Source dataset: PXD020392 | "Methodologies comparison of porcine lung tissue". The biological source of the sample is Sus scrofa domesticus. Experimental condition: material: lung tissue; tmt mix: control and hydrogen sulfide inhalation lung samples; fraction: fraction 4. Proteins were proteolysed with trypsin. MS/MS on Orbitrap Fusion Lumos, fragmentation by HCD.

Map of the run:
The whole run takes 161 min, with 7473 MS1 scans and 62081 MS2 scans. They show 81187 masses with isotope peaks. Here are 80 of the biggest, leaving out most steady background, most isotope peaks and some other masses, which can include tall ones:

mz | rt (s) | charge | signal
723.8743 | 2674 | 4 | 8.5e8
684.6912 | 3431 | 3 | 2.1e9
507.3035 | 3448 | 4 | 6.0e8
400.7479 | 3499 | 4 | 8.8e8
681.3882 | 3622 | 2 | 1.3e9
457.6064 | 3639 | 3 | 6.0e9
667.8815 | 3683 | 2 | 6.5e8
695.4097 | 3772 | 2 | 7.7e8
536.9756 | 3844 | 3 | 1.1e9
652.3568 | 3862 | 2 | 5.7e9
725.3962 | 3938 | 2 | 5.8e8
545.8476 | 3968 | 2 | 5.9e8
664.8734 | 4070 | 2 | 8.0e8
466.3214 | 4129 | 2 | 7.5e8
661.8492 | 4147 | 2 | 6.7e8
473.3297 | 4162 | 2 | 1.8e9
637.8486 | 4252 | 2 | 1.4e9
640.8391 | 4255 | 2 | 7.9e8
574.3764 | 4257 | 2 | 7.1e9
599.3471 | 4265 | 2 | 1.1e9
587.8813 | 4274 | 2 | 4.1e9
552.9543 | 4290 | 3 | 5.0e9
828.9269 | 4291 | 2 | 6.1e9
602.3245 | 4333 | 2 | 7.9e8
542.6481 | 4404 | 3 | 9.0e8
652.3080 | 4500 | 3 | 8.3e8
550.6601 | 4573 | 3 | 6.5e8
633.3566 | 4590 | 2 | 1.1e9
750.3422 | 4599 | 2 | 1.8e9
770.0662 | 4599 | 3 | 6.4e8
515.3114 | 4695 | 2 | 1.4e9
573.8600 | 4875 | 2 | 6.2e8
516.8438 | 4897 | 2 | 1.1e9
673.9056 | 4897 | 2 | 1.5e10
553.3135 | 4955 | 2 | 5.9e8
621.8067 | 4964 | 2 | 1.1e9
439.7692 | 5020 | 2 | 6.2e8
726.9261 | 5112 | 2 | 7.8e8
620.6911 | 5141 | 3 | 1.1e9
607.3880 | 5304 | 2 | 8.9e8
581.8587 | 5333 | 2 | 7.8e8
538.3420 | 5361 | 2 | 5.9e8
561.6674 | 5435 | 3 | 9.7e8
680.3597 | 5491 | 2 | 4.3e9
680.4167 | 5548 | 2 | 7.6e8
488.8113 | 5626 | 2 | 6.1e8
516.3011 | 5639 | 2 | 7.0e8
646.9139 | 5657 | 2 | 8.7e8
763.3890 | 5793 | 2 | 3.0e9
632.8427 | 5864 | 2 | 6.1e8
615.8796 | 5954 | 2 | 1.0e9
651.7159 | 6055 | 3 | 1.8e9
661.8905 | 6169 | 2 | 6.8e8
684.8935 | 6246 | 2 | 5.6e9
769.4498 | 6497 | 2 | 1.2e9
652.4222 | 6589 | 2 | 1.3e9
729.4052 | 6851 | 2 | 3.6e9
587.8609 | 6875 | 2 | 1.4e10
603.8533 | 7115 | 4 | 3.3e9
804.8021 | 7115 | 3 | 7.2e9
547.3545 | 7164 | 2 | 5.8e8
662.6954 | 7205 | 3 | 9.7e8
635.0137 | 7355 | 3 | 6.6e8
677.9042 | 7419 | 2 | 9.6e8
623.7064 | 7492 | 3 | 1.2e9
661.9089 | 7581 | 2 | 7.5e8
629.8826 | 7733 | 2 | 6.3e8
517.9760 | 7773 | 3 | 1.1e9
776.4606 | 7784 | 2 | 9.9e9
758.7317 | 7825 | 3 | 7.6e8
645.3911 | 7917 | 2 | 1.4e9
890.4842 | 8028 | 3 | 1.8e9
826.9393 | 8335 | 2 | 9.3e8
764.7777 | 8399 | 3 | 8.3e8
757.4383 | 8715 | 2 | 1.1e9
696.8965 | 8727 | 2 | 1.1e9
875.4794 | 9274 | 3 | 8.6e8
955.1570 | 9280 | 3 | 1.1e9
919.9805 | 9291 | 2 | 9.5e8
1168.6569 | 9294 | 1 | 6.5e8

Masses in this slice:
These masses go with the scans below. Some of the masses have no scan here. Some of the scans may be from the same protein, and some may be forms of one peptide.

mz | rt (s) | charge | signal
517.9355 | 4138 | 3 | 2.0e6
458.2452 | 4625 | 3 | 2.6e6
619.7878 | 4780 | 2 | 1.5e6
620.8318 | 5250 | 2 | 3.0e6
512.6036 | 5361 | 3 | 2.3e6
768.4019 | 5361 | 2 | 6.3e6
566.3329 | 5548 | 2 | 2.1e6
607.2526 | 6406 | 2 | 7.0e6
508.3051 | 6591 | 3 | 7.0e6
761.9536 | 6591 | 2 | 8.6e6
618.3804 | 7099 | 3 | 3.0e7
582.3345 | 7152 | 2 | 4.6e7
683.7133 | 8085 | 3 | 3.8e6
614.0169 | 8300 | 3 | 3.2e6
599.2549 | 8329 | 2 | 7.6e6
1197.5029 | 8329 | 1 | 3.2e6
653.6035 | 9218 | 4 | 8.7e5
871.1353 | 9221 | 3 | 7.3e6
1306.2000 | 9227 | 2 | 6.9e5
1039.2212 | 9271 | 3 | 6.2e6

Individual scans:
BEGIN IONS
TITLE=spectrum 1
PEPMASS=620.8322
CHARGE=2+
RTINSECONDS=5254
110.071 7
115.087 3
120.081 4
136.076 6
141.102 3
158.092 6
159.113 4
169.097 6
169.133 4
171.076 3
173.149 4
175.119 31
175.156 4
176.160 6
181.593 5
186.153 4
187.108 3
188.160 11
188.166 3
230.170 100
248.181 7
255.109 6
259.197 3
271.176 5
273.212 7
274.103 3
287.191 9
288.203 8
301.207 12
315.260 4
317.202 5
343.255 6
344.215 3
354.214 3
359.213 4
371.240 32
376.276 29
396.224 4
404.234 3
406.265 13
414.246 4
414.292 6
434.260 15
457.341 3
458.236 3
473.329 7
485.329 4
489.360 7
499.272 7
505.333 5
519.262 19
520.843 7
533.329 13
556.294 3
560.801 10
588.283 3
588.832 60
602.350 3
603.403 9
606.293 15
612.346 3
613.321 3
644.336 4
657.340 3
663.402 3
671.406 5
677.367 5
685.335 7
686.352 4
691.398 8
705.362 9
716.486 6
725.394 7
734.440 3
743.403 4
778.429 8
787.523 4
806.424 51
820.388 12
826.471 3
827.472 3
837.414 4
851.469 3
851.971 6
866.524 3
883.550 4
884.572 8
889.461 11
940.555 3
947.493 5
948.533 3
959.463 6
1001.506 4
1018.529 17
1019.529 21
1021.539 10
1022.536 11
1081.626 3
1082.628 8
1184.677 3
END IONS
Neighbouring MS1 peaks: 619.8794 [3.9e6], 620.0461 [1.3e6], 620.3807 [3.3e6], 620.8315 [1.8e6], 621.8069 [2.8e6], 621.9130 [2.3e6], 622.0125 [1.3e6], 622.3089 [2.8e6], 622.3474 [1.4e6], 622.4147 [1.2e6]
Ranking:
- (tmt)-GFVSADM(ox)IR | very likely, 85%
- something else | long shot, 15%
Fragment annotation: 175.119 (y(1)) | 288.203 (y(2)) | 287.191 (b(1)) | 434.260 (b(2)) | 533.329 (b(3)) | 691.398 (b(5)) | 806.424 (b(6)) | 158.092 (y(1)-NH3) | 271.176 (y(2)-NH3) | 371.240 (y(3)-CH4SO) | 644.336 (y(6)-CH4SO) | 743.403 (y(7)-CH4SO) | 602.350 (b(4)-H2O) | 889.461 (b(7)-CH4SO) | 259.197 (a(1)) | 406.265 (a(2)) | 505.333 (a(3)) | 663.402 (a(5)) | 778.429 (a(6)) | 588.832 (precursor-CH4SO++) | 120.081 (imm F) | 230.170 (intact tag)
Likely co-fragmented peptide: (tmt)-SSDSVDRPALNLK(tmt) (3+), giving 376.276 (y(1)) | 404.234 (b(2)) | 489.360 (y(2)) | 519.262 (b(3)) | 603.403 (y(3)) | 606.293 (b(4)) | 705.362 (b(5)) | 716.486 (y(4)) | 787.523 (y(5)) | 820.388 (b(6)) | 884.572 (y(6))

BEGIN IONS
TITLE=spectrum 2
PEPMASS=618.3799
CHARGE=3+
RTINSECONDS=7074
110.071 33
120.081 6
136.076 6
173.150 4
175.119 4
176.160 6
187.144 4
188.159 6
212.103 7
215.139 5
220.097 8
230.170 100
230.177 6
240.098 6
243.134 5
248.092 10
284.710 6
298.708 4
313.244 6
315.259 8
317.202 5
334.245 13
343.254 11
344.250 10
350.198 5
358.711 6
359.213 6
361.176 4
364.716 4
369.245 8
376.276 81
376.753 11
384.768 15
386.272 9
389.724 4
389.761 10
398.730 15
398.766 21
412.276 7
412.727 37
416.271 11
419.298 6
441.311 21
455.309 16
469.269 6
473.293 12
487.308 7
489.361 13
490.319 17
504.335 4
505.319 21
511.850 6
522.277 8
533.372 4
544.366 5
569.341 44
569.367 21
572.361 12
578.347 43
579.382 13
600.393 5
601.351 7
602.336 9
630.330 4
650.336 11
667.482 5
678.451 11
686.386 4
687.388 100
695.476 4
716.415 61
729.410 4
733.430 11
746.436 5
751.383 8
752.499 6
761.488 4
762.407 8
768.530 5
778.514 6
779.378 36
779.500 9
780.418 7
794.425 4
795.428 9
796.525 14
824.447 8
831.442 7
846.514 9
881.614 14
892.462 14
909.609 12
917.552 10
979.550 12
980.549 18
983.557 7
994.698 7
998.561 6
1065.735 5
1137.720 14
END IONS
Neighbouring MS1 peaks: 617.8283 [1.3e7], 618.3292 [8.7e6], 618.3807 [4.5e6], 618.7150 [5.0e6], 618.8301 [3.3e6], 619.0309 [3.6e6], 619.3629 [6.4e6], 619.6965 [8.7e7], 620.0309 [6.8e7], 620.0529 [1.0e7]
Ranking:
- (tmt)-RPLVTLLDPNEK(tmt) | near certain, 99%
Fragment annotation: 376.276 (y(1)) | 505.319 (y(2)) | 716.415 (y(4)) | 358.711 (y(4)++) | 831.442 (y(5)) | 386.272 (b(1)) | 298.708 (b(3)++) | 695.476 (b(4)) | 796.525 (b(5)) | 398.766 (b(5)++) | 909.609 (b(6)) | 455.309 (b(6)++) | 511.850 (b(7)++) | 1137.720 (b(8)) | 569.367 (b(8)++) | 487.308 (y(2)-H2O) | 601.351 (y(3)-H2O) | 602.336 (y(3)-NH3) | 350.198 (y(4)-NH3++) | 579.382 (b(3)-NH3) | 678.451 (b(4)-NH3) | 778.514 (b(5)-H2O) | 779.500 (b(5)-NH3) | 389.761 (b(5)-H2O++) | 667.482 (a(4)) | 768.530 (a(5)) | 881.614 (a(6)) | 230.170 (intact tag)

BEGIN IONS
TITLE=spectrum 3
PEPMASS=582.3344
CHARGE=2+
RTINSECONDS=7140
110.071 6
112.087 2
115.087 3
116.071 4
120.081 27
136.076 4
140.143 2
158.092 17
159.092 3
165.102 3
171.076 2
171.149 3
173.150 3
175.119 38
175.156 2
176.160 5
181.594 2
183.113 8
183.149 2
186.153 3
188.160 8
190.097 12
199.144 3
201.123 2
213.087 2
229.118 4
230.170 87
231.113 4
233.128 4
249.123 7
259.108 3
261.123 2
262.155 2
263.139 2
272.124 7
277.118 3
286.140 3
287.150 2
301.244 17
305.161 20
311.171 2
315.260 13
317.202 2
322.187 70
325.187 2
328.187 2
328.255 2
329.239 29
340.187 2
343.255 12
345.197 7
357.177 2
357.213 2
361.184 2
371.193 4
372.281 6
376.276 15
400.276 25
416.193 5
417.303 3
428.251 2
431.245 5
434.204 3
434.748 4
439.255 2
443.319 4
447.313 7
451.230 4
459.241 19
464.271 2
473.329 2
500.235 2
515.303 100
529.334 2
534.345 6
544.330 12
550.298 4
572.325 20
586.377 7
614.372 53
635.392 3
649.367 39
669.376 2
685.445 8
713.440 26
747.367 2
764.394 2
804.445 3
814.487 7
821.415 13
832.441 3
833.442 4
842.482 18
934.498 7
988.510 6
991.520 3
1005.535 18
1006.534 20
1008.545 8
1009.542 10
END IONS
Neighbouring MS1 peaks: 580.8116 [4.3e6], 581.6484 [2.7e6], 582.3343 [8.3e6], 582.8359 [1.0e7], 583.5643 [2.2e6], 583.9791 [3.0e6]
Ranking:
- (tmt)-LGDVVEFR | near certain, 99%
Fragment annotation: 175.119 (y(1)) | 322.187 (y(2)) | 451.230 (y(3)) | 550.298 (y(4)) | 649.367 (y(5)) | 325.187 (y(5)++) | 764.394 (y(6)) | 821.415 (y(7)) | 343.255 (b(1)) | 400.276 (b(2)) | 515.303 (b(3)) | 614.372 (b(4)) | 713.440 (b(5)) | 842.482 (b(6)) | 158.092 (y(1)-NH3) | 305.161 (y(2)-NH3) | 434.204 (y(3)-NH3) | 747.367 (y(6)-NH3) | 315.260 (a(1)) | 372.281 (a(2)) | 586.377 (a(4)) | 685.445 (a(5)) | 814.487 (a(6)) | 171.149 (int VV-CO) | 199.144 (int VV) | 201.123 (int VE-CO) | 229.118 (int VE) | 249.123 (int EF-CO) | 259.108 (int EF-H2O) | 272.124 (int GDV) | 277.118 (int EF) | 328.187 (int VVE) | 371.193 (int GDVV) | 112.087 (imm R-NH3) | 120.081 (imm F) | 230.170 (intact tag)

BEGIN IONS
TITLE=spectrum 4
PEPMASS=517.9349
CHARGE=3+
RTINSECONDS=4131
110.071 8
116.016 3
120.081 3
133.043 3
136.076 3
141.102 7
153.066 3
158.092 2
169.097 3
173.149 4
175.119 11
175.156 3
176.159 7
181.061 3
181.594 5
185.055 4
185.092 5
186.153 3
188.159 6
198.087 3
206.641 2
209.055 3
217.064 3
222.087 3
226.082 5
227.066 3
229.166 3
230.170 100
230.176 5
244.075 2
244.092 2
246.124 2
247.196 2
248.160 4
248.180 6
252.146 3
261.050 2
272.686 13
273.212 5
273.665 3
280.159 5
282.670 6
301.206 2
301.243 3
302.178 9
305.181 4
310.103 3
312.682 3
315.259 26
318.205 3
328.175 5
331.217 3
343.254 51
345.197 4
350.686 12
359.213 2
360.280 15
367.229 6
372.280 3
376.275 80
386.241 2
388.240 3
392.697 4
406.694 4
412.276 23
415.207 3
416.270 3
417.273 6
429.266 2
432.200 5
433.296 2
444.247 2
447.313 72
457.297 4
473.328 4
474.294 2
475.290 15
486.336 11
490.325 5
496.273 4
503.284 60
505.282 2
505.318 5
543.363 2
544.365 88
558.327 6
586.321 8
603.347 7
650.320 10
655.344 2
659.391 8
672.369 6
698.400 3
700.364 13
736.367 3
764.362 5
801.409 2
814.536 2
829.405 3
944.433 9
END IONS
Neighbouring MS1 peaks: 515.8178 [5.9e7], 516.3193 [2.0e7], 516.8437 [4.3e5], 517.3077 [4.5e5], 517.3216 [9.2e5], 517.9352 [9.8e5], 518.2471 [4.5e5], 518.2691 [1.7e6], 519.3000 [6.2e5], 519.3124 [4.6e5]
Ranking:
- (tmt)-IC(cam)M(ox)NEDPAK(tmt) | near certain, 99%
Fragment annotation: 376.275 (y(1)) | 447.313 (y(2)) | 544.365 (y(3)) | 272.686 (y(3)++) | 659.391 (y(4)) | 343.254 (b(1)) | 503.284 (b(2)) | 650.320 (b(3)) | 764.362 (b(4)) | 586.321 (b(3)-CH4SO) | 700.364 (b(4)-CH4SO) | 829.405 (b(5)-CH4SO) | 944.433 (b(6)-CH4SO) | 315.259 (a(1)) | 475.290 (a(2)) | 736.367 (a(4)) | 141.102 (int PA-CO) | 169.097 (int PA) | 226.082 (int NE-H2O) | 244.092 (int NE) | 133.043 (imm C(cam)) | 230.170 (intact tag)

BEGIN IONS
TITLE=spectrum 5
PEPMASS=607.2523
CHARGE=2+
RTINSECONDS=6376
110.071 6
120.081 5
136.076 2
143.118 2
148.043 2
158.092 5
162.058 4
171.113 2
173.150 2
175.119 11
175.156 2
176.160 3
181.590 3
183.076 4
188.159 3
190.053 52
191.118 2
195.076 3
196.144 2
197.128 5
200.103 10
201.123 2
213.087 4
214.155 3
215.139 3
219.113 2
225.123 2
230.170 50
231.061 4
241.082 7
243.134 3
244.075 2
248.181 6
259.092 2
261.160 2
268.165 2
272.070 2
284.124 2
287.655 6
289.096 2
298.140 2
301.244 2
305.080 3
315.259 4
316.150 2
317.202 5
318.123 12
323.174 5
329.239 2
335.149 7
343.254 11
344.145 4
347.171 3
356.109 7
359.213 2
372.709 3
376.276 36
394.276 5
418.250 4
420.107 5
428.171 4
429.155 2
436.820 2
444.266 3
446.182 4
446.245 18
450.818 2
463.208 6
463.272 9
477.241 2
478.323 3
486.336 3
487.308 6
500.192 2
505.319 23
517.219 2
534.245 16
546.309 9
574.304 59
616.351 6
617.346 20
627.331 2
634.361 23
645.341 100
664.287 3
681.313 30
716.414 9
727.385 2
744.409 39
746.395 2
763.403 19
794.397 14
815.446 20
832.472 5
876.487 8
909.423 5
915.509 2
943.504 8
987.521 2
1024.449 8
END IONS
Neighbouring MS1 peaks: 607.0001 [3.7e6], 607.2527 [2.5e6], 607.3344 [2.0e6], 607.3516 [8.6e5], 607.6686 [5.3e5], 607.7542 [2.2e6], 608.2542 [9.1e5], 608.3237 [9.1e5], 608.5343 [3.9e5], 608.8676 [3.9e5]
Ranking:
- (ac)-M(ox)DDIFAQC(cam)R | near certain, 99%
Fragment annotation: 175.119 (y(1)) | 335.149 (y(2)) | 463.208 (y(3)) | 534.245 (y(4)) | 681.313 (y(5)) | 794.397 (y(6)) | 909.423 (y(7)) | 1024.449 (y(8)) | 190.053 (b(1)) | 305.080 (b(2)) | 420.107 (b(3)) | 158.092 (y(1)-NH3) | 318.123 (y(2)-NH3) | 446.182 (y(3)-NH3) | 517.219 (y(4)-NH3) | 664.287 (y(5)-NH3) | 241.082 (b(2)-CH4SO) | 356.109 (b(3)-CH4SO) | 162.058 (a(1)) | 344.145 (int DDI) | 347.171 (int FAQ) | 120.081 (imm F)

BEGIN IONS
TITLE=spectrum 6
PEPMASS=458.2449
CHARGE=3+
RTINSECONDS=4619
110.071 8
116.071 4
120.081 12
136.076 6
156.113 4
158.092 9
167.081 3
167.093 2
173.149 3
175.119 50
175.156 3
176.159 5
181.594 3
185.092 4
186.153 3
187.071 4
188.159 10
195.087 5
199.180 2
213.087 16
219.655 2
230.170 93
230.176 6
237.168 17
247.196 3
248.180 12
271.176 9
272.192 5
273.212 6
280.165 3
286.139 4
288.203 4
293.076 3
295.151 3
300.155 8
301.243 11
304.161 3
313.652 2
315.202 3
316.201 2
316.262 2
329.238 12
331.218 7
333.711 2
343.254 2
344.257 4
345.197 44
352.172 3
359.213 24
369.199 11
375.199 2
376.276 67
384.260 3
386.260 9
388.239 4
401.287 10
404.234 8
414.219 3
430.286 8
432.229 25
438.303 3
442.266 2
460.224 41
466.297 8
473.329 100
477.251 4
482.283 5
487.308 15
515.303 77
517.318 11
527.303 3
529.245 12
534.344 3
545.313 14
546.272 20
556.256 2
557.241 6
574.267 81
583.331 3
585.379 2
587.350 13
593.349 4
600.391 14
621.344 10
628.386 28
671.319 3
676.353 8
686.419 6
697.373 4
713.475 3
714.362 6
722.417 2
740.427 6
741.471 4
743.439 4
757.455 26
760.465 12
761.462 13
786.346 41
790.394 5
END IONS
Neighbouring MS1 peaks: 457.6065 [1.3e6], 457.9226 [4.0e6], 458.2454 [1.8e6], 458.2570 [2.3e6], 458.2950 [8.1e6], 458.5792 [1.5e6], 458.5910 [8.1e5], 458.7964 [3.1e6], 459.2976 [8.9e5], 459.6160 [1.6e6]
Ranking:
- (tmt)-DSIMNTIGHR | near certain, 99%
Fragment annotation: 175.119 (y(1)) | 369.199 (y(3)) | 482.283 (y(4)) | 583.331 (y(5)) | 697.373 (y(6)) | 345.197 (b(1)) | 432.229 (b(2)) | 545.313 (b(3)) | 676.353 (b(4)) | 790.394 (b(5)) | 158.092 (y(1)-NH3) | 295.151 (y(2)-NH3) | 352.172 (y(3)-NH3) | 414.219 (b(2)-H2O) | 527.303 (b(3)-H2O) | 404.234 (a(2)) | 517.318 (a(3)) | 110.071 (imm H) | 230.170 (intact tag)

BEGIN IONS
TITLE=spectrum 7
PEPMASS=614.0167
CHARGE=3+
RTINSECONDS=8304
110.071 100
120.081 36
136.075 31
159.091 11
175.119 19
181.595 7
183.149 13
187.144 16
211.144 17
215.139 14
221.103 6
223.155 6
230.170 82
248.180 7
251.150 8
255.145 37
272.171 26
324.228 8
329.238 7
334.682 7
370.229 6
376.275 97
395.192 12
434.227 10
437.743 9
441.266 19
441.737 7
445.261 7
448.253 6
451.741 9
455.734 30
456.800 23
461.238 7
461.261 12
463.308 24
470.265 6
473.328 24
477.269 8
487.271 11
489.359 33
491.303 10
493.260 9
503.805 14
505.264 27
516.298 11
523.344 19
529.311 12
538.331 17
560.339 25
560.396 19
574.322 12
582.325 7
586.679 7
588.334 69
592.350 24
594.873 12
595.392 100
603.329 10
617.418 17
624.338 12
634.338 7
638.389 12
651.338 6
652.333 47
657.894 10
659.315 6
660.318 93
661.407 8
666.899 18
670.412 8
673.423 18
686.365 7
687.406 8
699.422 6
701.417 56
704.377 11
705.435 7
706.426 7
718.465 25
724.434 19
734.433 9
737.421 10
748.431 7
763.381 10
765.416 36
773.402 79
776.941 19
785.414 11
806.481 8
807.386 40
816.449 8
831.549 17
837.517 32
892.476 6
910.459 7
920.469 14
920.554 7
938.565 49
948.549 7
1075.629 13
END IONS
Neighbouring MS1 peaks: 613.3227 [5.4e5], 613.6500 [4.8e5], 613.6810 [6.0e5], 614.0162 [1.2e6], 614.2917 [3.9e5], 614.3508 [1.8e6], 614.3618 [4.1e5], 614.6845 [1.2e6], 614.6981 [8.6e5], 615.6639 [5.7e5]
Ranking:
- (tmt)-GM(ox)AFLHTLEPLIPR | near certain, 99%
Fragment annotation: 175.119 (y(1)) | 272.171 (y(2)) | 595.392 (y(5)) | 724.434 (y(6)) | 837.517 (y(7)) | 938.565 (y(8)) | 1075.629 (y(9)) | 434.227 (b(2)) | 505.264 (b(3)) | 652.333 (b(4)) | 765.416 (b(5)) | 451.741 (b(6)++) | 255.145 (y(2)-NH3) | 706.426 (y(6)-H2O) | 920.554 (y(8)-H2O) | 529.311 (y(9)-H2O++) | 370.229 (b(2)-CH4SO) | 441.266 (b(3)-CH4SO) | 588.334 (b(4)-CH4SO) | 701.417 (b(5)-CH4SO) | 493.260 (b(7)-H2O++) | 477.269 (a(3)) | 624.338 (a(4)) | 737.421 (a(5)) | 324.228 (int PLI) | 110.071 (imm H) | 120.081 (imm F) | 230.170 (intact tag)
Likely co-fragmented peptide: (tmt)-WEDIHVITGALK(tmt) (3+), giving 376.275 (y(1)) | 489.359 (y(2)) | 560.396 (y(3)) | 617.418 (y(4)) | 660.318 (b(3)) | 718.465 (y(5)) | 773.402 (b(4)) | 831.549 (y(6)) | 910.459 (b(5))

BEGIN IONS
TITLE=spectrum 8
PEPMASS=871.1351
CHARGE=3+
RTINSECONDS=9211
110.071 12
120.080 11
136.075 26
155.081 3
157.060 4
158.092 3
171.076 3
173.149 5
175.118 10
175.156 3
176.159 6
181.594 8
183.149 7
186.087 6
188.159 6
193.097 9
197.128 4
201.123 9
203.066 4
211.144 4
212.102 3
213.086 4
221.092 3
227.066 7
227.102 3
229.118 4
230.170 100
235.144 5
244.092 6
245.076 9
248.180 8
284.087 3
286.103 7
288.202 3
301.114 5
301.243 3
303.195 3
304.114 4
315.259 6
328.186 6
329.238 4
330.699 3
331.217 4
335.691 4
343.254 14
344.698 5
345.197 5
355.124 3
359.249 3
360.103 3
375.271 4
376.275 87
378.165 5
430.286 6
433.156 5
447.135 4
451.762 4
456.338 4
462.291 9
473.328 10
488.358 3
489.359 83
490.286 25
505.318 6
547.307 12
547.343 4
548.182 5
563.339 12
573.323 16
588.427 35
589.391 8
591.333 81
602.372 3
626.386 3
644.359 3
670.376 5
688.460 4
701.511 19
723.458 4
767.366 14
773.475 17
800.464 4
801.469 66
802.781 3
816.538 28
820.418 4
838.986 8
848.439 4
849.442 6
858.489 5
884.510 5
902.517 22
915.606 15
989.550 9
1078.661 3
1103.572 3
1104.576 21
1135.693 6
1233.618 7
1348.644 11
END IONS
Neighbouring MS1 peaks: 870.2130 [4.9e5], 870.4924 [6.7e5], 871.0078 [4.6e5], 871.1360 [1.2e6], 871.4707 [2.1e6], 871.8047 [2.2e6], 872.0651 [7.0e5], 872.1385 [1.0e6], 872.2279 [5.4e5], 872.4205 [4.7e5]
Ranking:
- (tmt)-PYTPITSDEDQGYVDLVIK(tmt) | near certain, 99%
Fragment annotation: 376.275 (y(1)) | 489.359 (y(2)) | 588.427 (y(3)) | 701.511 (y(4)) | 816.538 (y(5)) | 915.606 (y(6)) | 1078.661 (y(7)) | 1135.693 (y(8)) | 490.286 (b(2)) | 591.333 (b(3)) | 801.469 (b(5)) | 902.517 (b(6)) | 989.550 (b(7)) | 1104.576 (b(8)) | 1233.618 (b(9)) | 1348.644 (b(10)) | 359.249 (y(1)-NH3) | 573.323 (b(3)-H2O) | 670.376 (b(4)-H2O) | 884.510 (b(6)-H2O) | 462.291 (a(2)) | 563.339 (a(3)) | 773.475 (a(5)) | 158.092 (int QG-CO) | 183.149 (int PI-CO) | 186.087 (int QG) | 193.097 (int GY-CO) | 201.123 (int DL-CO) | 203.066 (int SD) | 211.144 (int PI) | 221.092 (int GY) | 227.066 (int DE-H2O) | 229.118 (int DL) | 244.092 (int DQ) | 245.076 (int DE) | 286.103 (int TSD-H2O) | 301.114 (int DQG) | 304.114 (int TSD) | 328.186 (int VDL) | 360.103 (int DED) | 378.165 (int YVD) | 433.156 (int TSDE) | 447.135 (int SDED) | 136.075 (imm Y) | 230.170 (intact tag)

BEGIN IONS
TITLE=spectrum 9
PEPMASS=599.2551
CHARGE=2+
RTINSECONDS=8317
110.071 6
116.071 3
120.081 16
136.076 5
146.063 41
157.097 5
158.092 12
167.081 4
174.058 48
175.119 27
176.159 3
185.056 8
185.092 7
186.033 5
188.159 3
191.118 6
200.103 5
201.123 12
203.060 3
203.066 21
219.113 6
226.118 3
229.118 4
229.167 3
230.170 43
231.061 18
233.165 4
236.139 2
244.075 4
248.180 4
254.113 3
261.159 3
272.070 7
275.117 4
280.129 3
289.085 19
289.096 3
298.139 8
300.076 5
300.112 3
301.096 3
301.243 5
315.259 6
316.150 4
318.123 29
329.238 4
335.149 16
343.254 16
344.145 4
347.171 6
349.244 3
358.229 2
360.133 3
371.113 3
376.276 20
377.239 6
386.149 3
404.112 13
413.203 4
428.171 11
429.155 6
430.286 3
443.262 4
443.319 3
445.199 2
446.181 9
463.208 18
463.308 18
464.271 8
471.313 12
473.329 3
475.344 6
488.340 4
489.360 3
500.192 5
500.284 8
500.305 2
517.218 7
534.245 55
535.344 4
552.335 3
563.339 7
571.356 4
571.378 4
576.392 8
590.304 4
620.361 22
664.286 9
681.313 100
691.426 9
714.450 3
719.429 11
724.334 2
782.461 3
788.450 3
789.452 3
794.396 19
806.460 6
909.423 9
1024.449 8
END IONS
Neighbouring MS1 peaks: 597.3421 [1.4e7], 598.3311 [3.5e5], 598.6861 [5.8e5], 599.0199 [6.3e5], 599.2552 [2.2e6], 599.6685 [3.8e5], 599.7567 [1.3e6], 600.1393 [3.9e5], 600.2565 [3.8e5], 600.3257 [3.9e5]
Compared with scan 5, the neutral mass is about 15.99 Da lighter. The peaks in common include that scan's y(1), y(2), y(3), y(4), y(5), y(6), y(7) and y(8). Moved by the same mass: scan 5's b(1) to 174.058, b(2) to 289.085, b(3) to 404.112.
Ranking:
- (ac)-MDDIFAQC(cam)R | near certain, 99%
Fragment annotation: 175.119 (y(1)) | 335.149 (y(2)) | 463.208 (y(3)) | 534.245 (y(4)) | 681.313 (y(5)) | 794.396 (y(6)) | 909.423 (y(7)) | 1024.449 (y(8)) | 174.058 (b(1)) | 289.085 (b(2)) | 404.112 (b(3)) | 158.092 (y(1)-NH3) | 318.123 (y(2)-NH3) | 445.199 (y(3)-H2O) | 446.181 (y(3)-NH3) | 517.218 (y(4)-NH3) | 664.286 (y(5)-NH3) | 146.063 (a(1)) | 191.118 (int FA-CO) | 200.103 (int AQ) | 201.123 (int DI-CO) | 203.066 (int DD-CO) | 219.113 (int FA) | 229.118 (int DI) | 231.061 (int DD) | 233.165 (int IF-CO) | 261.159 (int IF) | 289.096 (int QC(cam)) | 344.145 (int DDI) | 347.171 (int FAQ) | 360.133 (int AQC(cam)) | 120.081 (imm F)

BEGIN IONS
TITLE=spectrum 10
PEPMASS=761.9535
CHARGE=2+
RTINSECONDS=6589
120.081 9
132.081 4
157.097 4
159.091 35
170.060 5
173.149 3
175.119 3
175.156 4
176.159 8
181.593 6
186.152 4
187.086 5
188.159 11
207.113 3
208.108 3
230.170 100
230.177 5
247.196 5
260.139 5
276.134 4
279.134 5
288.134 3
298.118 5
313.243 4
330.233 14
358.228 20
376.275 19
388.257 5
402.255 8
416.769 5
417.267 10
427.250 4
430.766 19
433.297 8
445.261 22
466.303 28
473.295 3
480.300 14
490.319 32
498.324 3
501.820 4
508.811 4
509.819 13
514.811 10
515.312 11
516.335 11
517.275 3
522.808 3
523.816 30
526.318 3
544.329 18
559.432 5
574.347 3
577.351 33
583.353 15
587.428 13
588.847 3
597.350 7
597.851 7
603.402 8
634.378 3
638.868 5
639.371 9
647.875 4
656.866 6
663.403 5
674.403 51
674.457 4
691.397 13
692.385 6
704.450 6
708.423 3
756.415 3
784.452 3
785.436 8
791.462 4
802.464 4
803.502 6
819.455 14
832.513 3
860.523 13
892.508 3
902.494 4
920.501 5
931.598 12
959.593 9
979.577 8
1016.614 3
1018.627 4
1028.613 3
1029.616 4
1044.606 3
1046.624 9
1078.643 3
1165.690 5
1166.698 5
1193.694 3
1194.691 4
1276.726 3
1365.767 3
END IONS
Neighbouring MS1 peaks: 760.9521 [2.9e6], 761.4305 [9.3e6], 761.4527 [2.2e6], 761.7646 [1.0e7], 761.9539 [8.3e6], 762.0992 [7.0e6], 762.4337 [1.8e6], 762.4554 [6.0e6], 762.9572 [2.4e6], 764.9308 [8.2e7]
Ranking:
- (tmt)-QSVFQTLNK(tmt) | near certain, 99%
Fragment annotation: 376.275 (y(1)) | 490.319 (y(2)) | 603.402 (y(3)) | 704.450 (y(4)) | 832.513 (y(5)) | 979.577 (y(6)) | 1078.643 (y(7)) | 358.228 (b(1)) | 445.261 (b(2)) | 544.329 (b(3)) | 691.397 (b(4)) | 819.455 (b(5)) | 920.501 (b(6)) | 473.295 (y(2)-NH3) | 427.250 (b(2)-H2O) | 526.318 (b(3)-H2O) | 902.494 (b(6)-H2O) | 330.233 (a(1)) | 417.267 (a(2)) | 516.335 (a(3)) | 663.403 (a(4)) | 791.462 (a(5)) | 892.508 (a(6)) | 120.081 (imm F) | 230.170 (intact tag)
Likely co-fragmented peptide: (tmt)-K(tmt)SEGVSFTWQPSGGK(tmt) (3+), giving 433.297 (y(2)) | 577.351 (y(4)) | 674.403 (y(5)) | 674.457 (b(2)) | 802.464 (y(6)) | 803.502 (b(3)) | 860.523 (b(4)) | 959.593 (b(5)) | 1046.624 (b(6)) | 1193.694 (b(7))

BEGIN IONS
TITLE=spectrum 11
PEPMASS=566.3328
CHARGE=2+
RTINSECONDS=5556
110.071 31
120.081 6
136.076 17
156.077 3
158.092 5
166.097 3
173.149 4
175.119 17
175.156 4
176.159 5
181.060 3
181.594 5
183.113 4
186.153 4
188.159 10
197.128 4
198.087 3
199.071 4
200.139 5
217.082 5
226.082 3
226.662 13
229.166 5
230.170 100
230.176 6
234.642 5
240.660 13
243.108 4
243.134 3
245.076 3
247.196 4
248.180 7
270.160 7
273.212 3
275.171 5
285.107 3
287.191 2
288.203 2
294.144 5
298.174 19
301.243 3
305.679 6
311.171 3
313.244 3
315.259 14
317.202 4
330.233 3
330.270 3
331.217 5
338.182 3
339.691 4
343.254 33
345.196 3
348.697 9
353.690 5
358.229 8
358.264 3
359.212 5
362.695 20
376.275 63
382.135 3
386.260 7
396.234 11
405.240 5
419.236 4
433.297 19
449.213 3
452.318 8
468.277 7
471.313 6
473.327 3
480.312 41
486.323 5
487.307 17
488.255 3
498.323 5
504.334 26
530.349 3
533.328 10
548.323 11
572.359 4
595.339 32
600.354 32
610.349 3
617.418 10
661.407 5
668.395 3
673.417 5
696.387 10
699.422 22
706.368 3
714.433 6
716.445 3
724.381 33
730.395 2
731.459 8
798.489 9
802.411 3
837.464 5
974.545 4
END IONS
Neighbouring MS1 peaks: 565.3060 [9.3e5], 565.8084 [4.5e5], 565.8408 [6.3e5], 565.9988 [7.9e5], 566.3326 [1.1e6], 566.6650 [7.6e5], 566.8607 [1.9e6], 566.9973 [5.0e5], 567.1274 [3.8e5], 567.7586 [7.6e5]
Ranking: unidentified

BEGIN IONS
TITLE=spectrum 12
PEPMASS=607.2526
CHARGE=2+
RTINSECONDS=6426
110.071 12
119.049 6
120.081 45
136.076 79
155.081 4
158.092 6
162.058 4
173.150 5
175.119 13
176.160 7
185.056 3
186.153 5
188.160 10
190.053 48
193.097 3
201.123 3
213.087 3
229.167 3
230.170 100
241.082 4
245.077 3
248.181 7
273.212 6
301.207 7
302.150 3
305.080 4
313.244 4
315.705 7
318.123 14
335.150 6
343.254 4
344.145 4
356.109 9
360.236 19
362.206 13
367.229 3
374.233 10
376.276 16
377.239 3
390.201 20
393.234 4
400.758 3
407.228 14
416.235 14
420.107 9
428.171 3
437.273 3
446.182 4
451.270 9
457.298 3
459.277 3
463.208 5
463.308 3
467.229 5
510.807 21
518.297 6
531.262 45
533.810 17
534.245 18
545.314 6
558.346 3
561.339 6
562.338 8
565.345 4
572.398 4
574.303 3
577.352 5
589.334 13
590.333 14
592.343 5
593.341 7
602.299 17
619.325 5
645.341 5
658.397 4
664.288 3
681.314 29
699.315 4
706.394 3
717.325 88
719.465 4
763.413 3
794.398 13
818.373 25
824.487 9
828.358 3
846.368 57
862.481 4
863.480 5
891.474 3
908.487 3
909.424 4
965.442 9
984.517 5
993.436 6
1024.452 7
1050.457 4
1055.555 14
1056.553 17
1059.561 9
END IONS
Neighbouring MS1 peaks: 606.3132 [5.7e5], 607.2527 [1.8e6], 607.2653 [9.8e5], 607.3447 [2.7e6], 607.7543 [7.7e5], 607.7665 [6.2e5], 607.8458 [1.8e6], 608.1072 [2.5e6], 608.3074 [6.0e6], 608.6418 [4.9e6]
Same precursor as scan 5. Shared peaks include that scan's y(1), y(2), y(3), y(4), y(5), y(6), y(7) and y(8).
Ranking:
- (ac)-M(ox)DDIFAQC(cam)R | near certain, 99%
Fragment annotation: 175.119 (y(1)) | 335.150 (y(2)) | 463.208 (y(3)) | 534.245 (y(4)) | 681.314 (y(5)) | 794.398 (y(6)) | 909.424 (y(7)) | 1024.452 (y(8)) | 190.053 (b(1)) | 305.080 (b(2)) | 420.107 (b(3)) | 158.092 (y(1)-NH3) | 318.123 (y(2)-NH3) | 446.182 (y(3)-NH3) | 664.288 (y(5)-NH3) | 241.082 (b(2)-CH4SO) | 356.109 (b(3)-CH4SO) | 162.058 (a(1)) | 120.081 (imm F)

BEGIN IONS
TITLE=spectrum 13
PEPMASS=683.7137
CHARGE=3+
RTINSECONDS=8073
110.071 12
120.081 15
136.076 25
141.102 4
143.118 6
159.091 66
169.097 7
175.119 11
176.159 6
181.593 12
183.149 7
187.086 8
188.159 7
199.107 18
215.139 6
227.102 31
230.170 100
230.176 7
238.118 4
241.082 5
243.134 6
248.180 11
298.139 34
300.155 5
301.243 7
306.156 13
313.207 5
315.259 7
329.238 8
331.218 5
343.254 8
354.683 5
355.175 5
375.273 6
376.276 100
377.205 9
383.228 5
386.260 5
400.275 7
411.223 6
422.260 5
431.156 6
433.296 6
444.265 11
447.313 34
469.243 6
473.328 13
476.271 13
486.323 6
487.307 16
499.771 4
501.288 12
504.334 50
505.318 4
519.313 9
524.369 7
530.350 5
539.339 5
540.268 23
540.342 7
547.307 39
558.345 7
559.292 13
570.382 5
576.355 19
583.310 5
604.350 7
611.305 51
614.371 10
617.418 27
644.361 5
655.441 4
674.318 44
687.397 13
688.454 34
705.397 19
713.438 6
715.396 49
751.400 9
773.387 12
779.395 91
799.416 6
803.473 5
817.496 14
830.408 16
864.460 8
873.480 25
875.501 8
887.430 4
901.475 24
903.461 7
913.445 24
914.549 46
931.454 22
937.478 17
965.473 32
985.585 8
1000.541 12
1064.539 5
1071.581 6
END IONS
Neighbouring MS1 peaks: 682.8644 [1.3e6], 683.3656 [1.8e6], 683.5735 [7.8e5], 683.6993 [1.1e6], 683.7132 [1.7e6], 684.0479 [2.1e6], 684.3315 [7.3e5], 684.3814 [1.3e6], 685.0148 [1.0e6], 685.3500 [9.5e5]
Ranking:
- (tmt)-M(ox)YAPAWVAPEALQK(tmt) | near certain, 99%
Fragment annotation: 376.276 (y(1)) | 504.334 (y(2)) | 617.418 (y(3)) | 688.454 (y(4)) | 817.496 (y(5)) | 914.549 (y(6)) | 985.585 (y(7)) | 377.205 (b(1)) | 540.268 (b(2)) | 611.305 (b(3)) | 779.395 (b(5)) | 965.473 (b(6)) | 1064.539 (b(7)) | 486.323 (y(2)-H2O) | 487.307 (y(2)-NH3) | 476.271 (b(2)-CH4SO) | 547.307 (b(3)-CH4SO) | 644.361 (b(4)-CH4SO) | 715.396 (b(5)-CH4SO) | 901.475 (b(6)-CH4SO) | 1000.541 (b(7)-CH4SO) | 1071.581 (b(8)-CH4SO) | 583.310 (a(3)) | 751.400 (a(5)) | 937.478 (a(6)) | 298.139 (int APE) | 355.175 (int PAW) | 411.223 (int PEAL) | 136.076 (imm Y) | 159.091 (imm W) | 230.170 (intact tag)
Likely co-fragmented peptide: (tmt)-VDDDVGTIEGLEEAK(tmt) (3+), giving 444.265 (b(2)) | 447.313 (y(2)) | 559.292 (b(3)) | 576.355 (y(3)) | 674.318 (b(4)) | 705.397 (y(4)) | 773.387 (b(5)) | 830.408 (b(6)) | 875.501 (y(6)) | 931.454 (b(7))

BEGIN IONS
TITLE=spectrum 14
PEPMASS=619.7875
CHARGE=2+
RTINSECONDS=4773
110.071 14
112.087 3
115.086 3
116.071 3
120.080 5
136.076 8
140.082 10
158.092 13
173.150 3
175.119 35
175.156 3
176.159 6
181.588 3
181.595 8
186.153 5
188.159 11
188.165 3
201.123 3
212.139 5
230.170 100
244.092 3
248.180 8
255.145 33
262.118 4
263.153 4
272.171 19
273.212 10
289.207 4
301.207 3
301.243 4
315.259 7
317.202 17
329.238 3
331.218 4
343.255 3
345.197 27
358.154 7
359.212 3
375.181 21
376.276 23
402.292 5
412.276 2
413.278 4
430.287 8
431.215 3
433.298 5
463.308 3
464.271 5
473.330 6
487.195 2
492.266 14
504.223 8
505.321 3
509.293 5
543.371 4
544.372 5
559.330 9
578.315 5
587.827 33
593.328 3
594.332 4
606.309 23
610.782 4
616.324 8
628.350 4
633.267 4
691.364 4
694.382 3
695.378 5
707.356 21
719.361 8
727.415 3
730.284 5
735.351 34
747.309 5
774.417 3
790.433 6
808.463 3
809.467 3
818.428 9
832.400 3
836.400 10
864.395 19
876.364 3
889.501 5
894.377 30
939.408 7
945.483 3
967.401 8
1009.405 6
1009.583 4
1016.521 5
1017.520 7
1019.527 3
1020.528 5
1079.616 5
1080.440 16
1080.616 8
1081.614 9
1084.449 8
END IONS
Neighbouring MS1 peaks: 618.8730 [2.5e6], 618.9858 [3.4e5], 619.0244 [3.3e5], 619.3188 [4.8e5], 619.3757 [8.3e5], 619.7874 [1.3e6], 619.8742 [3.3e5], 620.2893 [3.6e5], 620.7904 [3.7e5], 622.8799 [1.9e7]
Ranking:
- (tmt)-DFNEECPR | near certain, 99%
Fragment annotation: 175.119 (y(1)) | 272.171 (y(2)) | 375.181 (y(3)) | 504.223 (y(4)) | 633.267 (y(5)) | 747.309 (y(6)) | 894.377 (y(7)) | 345.197 (b(1)) | 492.266 (b(2)) | 606.309 (b(3)) | 735.351 (b(4)) | 864.395 (b(5)) | 967.401 (b(6)) | 158.092 (y(1)-NH3) | 255.145 (y(2)-NH3) | 358.154 (y(3)-NH3) | 487.195 (y(4)-NH3) | 730.284 (y(6)-NH3) | 876.364 (y(7)-H2O) | 317.202 (a(1)) | 464.271 (a(2)) | 578.315 (a(3)) | 707.356 (a(4)) | 836.400 (a(5)) | 939.408 (a(6)) | 610.782 (precursor-H2O++) | 112.087 (imm R-NH3) | 120.080 (imm F) | 230.170 (intact tag)

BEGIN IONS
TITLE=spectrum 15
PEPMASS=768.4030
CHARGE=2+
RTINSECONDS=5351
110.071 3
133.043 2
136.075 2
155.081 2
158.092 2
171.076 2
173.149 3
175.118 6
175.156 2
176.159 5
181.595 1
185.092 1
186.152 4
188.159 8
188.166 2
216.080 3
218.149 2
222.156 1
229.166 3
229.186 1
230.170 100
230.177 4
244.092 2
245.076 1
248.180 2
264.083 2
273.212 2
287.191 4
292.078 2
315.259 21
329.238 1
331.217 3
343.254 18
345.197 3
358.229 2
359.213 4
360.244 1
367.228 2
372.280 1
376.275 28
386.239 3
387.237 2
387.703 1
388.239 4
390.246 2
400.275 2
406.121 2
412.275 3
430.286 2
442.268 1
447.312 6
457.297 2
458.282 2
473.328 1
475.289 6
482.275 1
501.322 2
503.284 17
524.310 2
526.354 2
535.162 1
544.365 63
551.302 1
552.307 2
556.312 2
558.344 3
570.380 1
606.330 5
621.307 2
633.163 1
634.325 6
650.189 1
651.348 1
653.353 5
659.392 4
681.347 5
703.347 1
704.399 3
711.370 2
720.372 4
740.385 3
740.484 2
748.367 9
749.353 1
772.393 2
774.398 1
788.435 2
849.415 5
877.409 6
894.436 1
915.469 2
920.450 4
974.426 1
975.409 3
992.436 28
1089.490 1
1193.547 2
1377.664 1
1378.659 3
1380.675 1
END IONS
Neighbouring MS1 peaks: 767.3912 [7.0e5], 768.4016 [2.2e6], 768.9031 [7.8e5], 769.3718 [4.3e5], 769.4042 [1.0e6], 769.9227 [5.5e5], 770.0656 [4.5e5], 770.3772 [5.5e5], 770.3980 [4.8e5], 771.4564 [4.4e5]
Against scan 4, this peptide measures about 15.99 Da lighter. The peaks in common include scan 4's b(1), b(2), y(1), y(2), y(3) and y(4). Shifted by that mass: scan 4's b(3) to 634.325, b(4) to 748.367.
Ranking:
- (tmt)-IC(cam)MNEDPAK(tmt) | near certain, 99%
Fragment annotation: 376.275 (y(1)) | 447.312 (y(2)) | 544.365 (y(3)) | 659.392 (y(4)) | 788.435 (y(5)) | 1193.547 (y(8)) | 343.254 (b(1)) | 503.284 (b(2)) | 634.325 (b(3)) | 748.367 (b(4)) | 877.409 (b(5)) | 992.436 (b(6)) | 1089.490 (b(7)) | 430.286 (y(2)-NH3) | 526.354 (y(3)-H2O) | 974.426 (b(6)-H2O) | 975.409 (b(6)-NH3) | 315.259 (a(1)) | 475.289 (a(2)) | 606.330 (a(3)) | 720.372 (a(4)) | 849.415 (a(5)) | 244.092 (int NE) | 245.076 (int ED) | 264.083 (int C(cam)M-CO) | 292.078 (int C(cam)M) | 406.121 (int C(cam)MN) | 535.162 (int C(cam)MNE) | 133.043 (imm C(cam)) | 230.170 (intact tag)

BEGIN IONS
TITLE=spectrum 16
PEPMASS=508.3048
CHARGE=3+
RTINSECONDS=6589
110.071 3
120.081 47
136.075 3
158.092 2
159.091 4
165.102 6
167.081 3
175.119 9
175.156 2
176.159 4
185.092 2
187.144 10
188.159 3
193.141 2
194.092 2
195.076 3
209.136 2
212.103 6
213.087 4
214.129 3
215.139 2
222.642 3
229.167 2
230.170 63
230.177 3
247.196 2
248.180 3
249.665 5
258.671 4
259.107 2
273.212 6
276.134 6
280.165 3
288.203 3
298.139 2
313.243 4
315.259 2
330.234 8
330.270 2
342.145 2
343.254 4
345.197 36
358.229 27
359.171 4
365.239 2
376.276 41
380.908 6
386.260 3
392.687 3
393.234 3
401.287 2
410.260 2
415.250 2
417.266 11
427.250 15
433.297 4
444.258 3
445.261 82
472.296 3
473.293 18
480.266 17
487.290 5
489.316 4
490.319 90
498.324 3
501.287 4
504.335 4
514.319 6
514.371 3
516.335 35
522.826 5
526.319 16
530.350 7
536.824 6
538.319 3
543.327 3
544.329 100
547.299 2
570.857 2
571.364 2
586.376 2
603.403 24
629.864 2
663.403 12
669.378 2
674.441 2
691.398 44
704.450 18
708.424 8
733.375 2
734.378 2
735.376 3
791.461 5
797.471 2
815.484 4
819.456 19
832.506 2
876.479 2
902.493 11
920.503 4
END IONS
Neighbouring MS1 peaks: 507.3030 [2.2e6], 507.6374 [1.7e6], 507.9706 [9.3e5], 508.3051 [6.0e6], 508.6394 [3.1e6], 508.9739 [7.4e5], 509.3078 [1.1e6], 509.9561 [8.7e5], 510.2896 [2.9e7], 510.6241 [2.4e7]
The same neutral mass as scan 10, at another charge and at about the same time. Shared peaks include scan 10's b(4), b(5), b(6), y(1), y(2), y(3), y(4) and y(5).
Ranking:
- (tmt)-QSVFQTLNK(tmt) | near certain, 99%
Fragment annotation: 376.276 (y(1)) | 490.319 (y(2)) | 603.403 (y(3)) | 704.450 (y(4)) | 832.506 (y(5)) | 358.229 (b(1)) | 445.261 (b(2)) | 544.329 (b(3)) | 691.398 (b(4)) | 819.456 (b(5)) | 920.503 (b(6)) | 473.293 (y(2)-NH3) | 586.376 (y(3)-NH3) | 815.484 (y(5)-NH3) | 427.250 (b(2)-H2O) | 526.319 (b(3)-H2O) | 902.493 (b(6)-H2O) | 330.234 (a(1)) | 417.266 (a(2)) | 516.335 (a(3)) | 663.403 (a(4)) | 791.461 (a(5)) | 187.144 (int TL-CO) | 215.139 (int TL) | 276.134 (int FQ) | 120.081 (imm F) | 230.170 (intact tag)

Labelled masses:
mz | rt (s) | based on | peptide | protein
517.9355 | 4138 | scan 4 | (tmt)-IC(cam)M(ox)NEDPAK(tmt) | ILK
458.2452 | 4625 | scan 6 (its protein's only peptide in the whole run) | (tmt)-DSIMNTIGHR | ECI1 (rests on one peptide)
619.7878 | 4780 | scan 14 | (tmt)-DFNEECPR | ILK
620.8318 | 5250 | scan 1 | (tmt)-GFVSADM(ox)IR | cytochrome-b5 reductase (A0A8D0WV32)
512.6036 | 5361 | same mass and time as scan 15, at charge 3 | (tmt)-IC(cam)MNEDPAK(tmt) | ILK
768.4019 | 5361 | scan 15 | (tmt)-IC(cam)MNEDPAK(tmt) | ILK
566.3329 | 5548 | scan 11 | no label | -
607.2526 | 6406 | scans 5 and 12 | (ac)-M(ox)DDIFAQC(cam)R | ILK
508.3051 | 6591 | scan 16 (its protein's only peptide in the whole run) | (tmt)-QSVFQTLNK(tmt) | SMCT1 (rests on one peptide)
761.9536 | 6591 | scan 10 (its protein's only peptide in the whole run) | (tmt)-QSVFQTLNK(tmt) | SMCT1 (rests on one peptide)
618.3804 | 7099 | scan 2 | (tmt)-RPLVTLLDPNEK(tmt) | cytochrome-b5 reductase (A0A8D0WV32)
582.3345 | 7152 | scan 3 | (tmt)-LGDVVEFR | cytochrome-b5 reductase (A0A8D0WV32)
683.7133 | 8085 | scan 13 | (tmt)-M(ox)YAPAWVAPEALQK(tmt) | ILK
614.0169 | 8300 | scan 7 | (tmt)-GM(ox)AFLHTLEPLIPR | ILK
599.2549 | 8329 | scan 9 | (ac)-MDDIFAQC(cam)R | ILK
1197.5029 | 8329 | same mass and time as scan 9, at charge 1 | (ac)-MDDIFAQC(cam)R | ILK
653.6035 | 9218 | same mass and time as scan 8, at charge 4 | (tmt)-PYTPITSDEDQGYVDLVIK(tmt) | cytochrome-b5 reductase (A0A8D0WV32)
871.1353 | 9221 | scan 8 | (tmt)-PYTPITSDEDQGYVDLVIK(tmt) | cytochrome-b5 reductase (A0A8D0WV32)
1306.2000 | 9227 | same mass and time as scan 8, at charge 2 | (tmt)-PYTPITSDEDQGYVDLVIK(tmt) | cytochrome-b5 reductase (A0A8D0WV32)
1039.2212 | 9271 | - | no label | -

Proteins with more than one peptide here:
- Scans 1, 2, 3 and 8: 4 peptides of cytochrome-b5 reductase (A0A8D0WV32). These scans cover residues 217-228, 279-297, 322-329 and 437-445 of its 487 residues.
- Scans 4, 5, 7, 9, 12, 13, 14 and 15: 5 peptides of Scaffold protein ILK (ILK, A0A8D1V7T6). These scans cover residues 1-9, 234-241, 304-317, 350-363 and 427-435 of its 479 residues.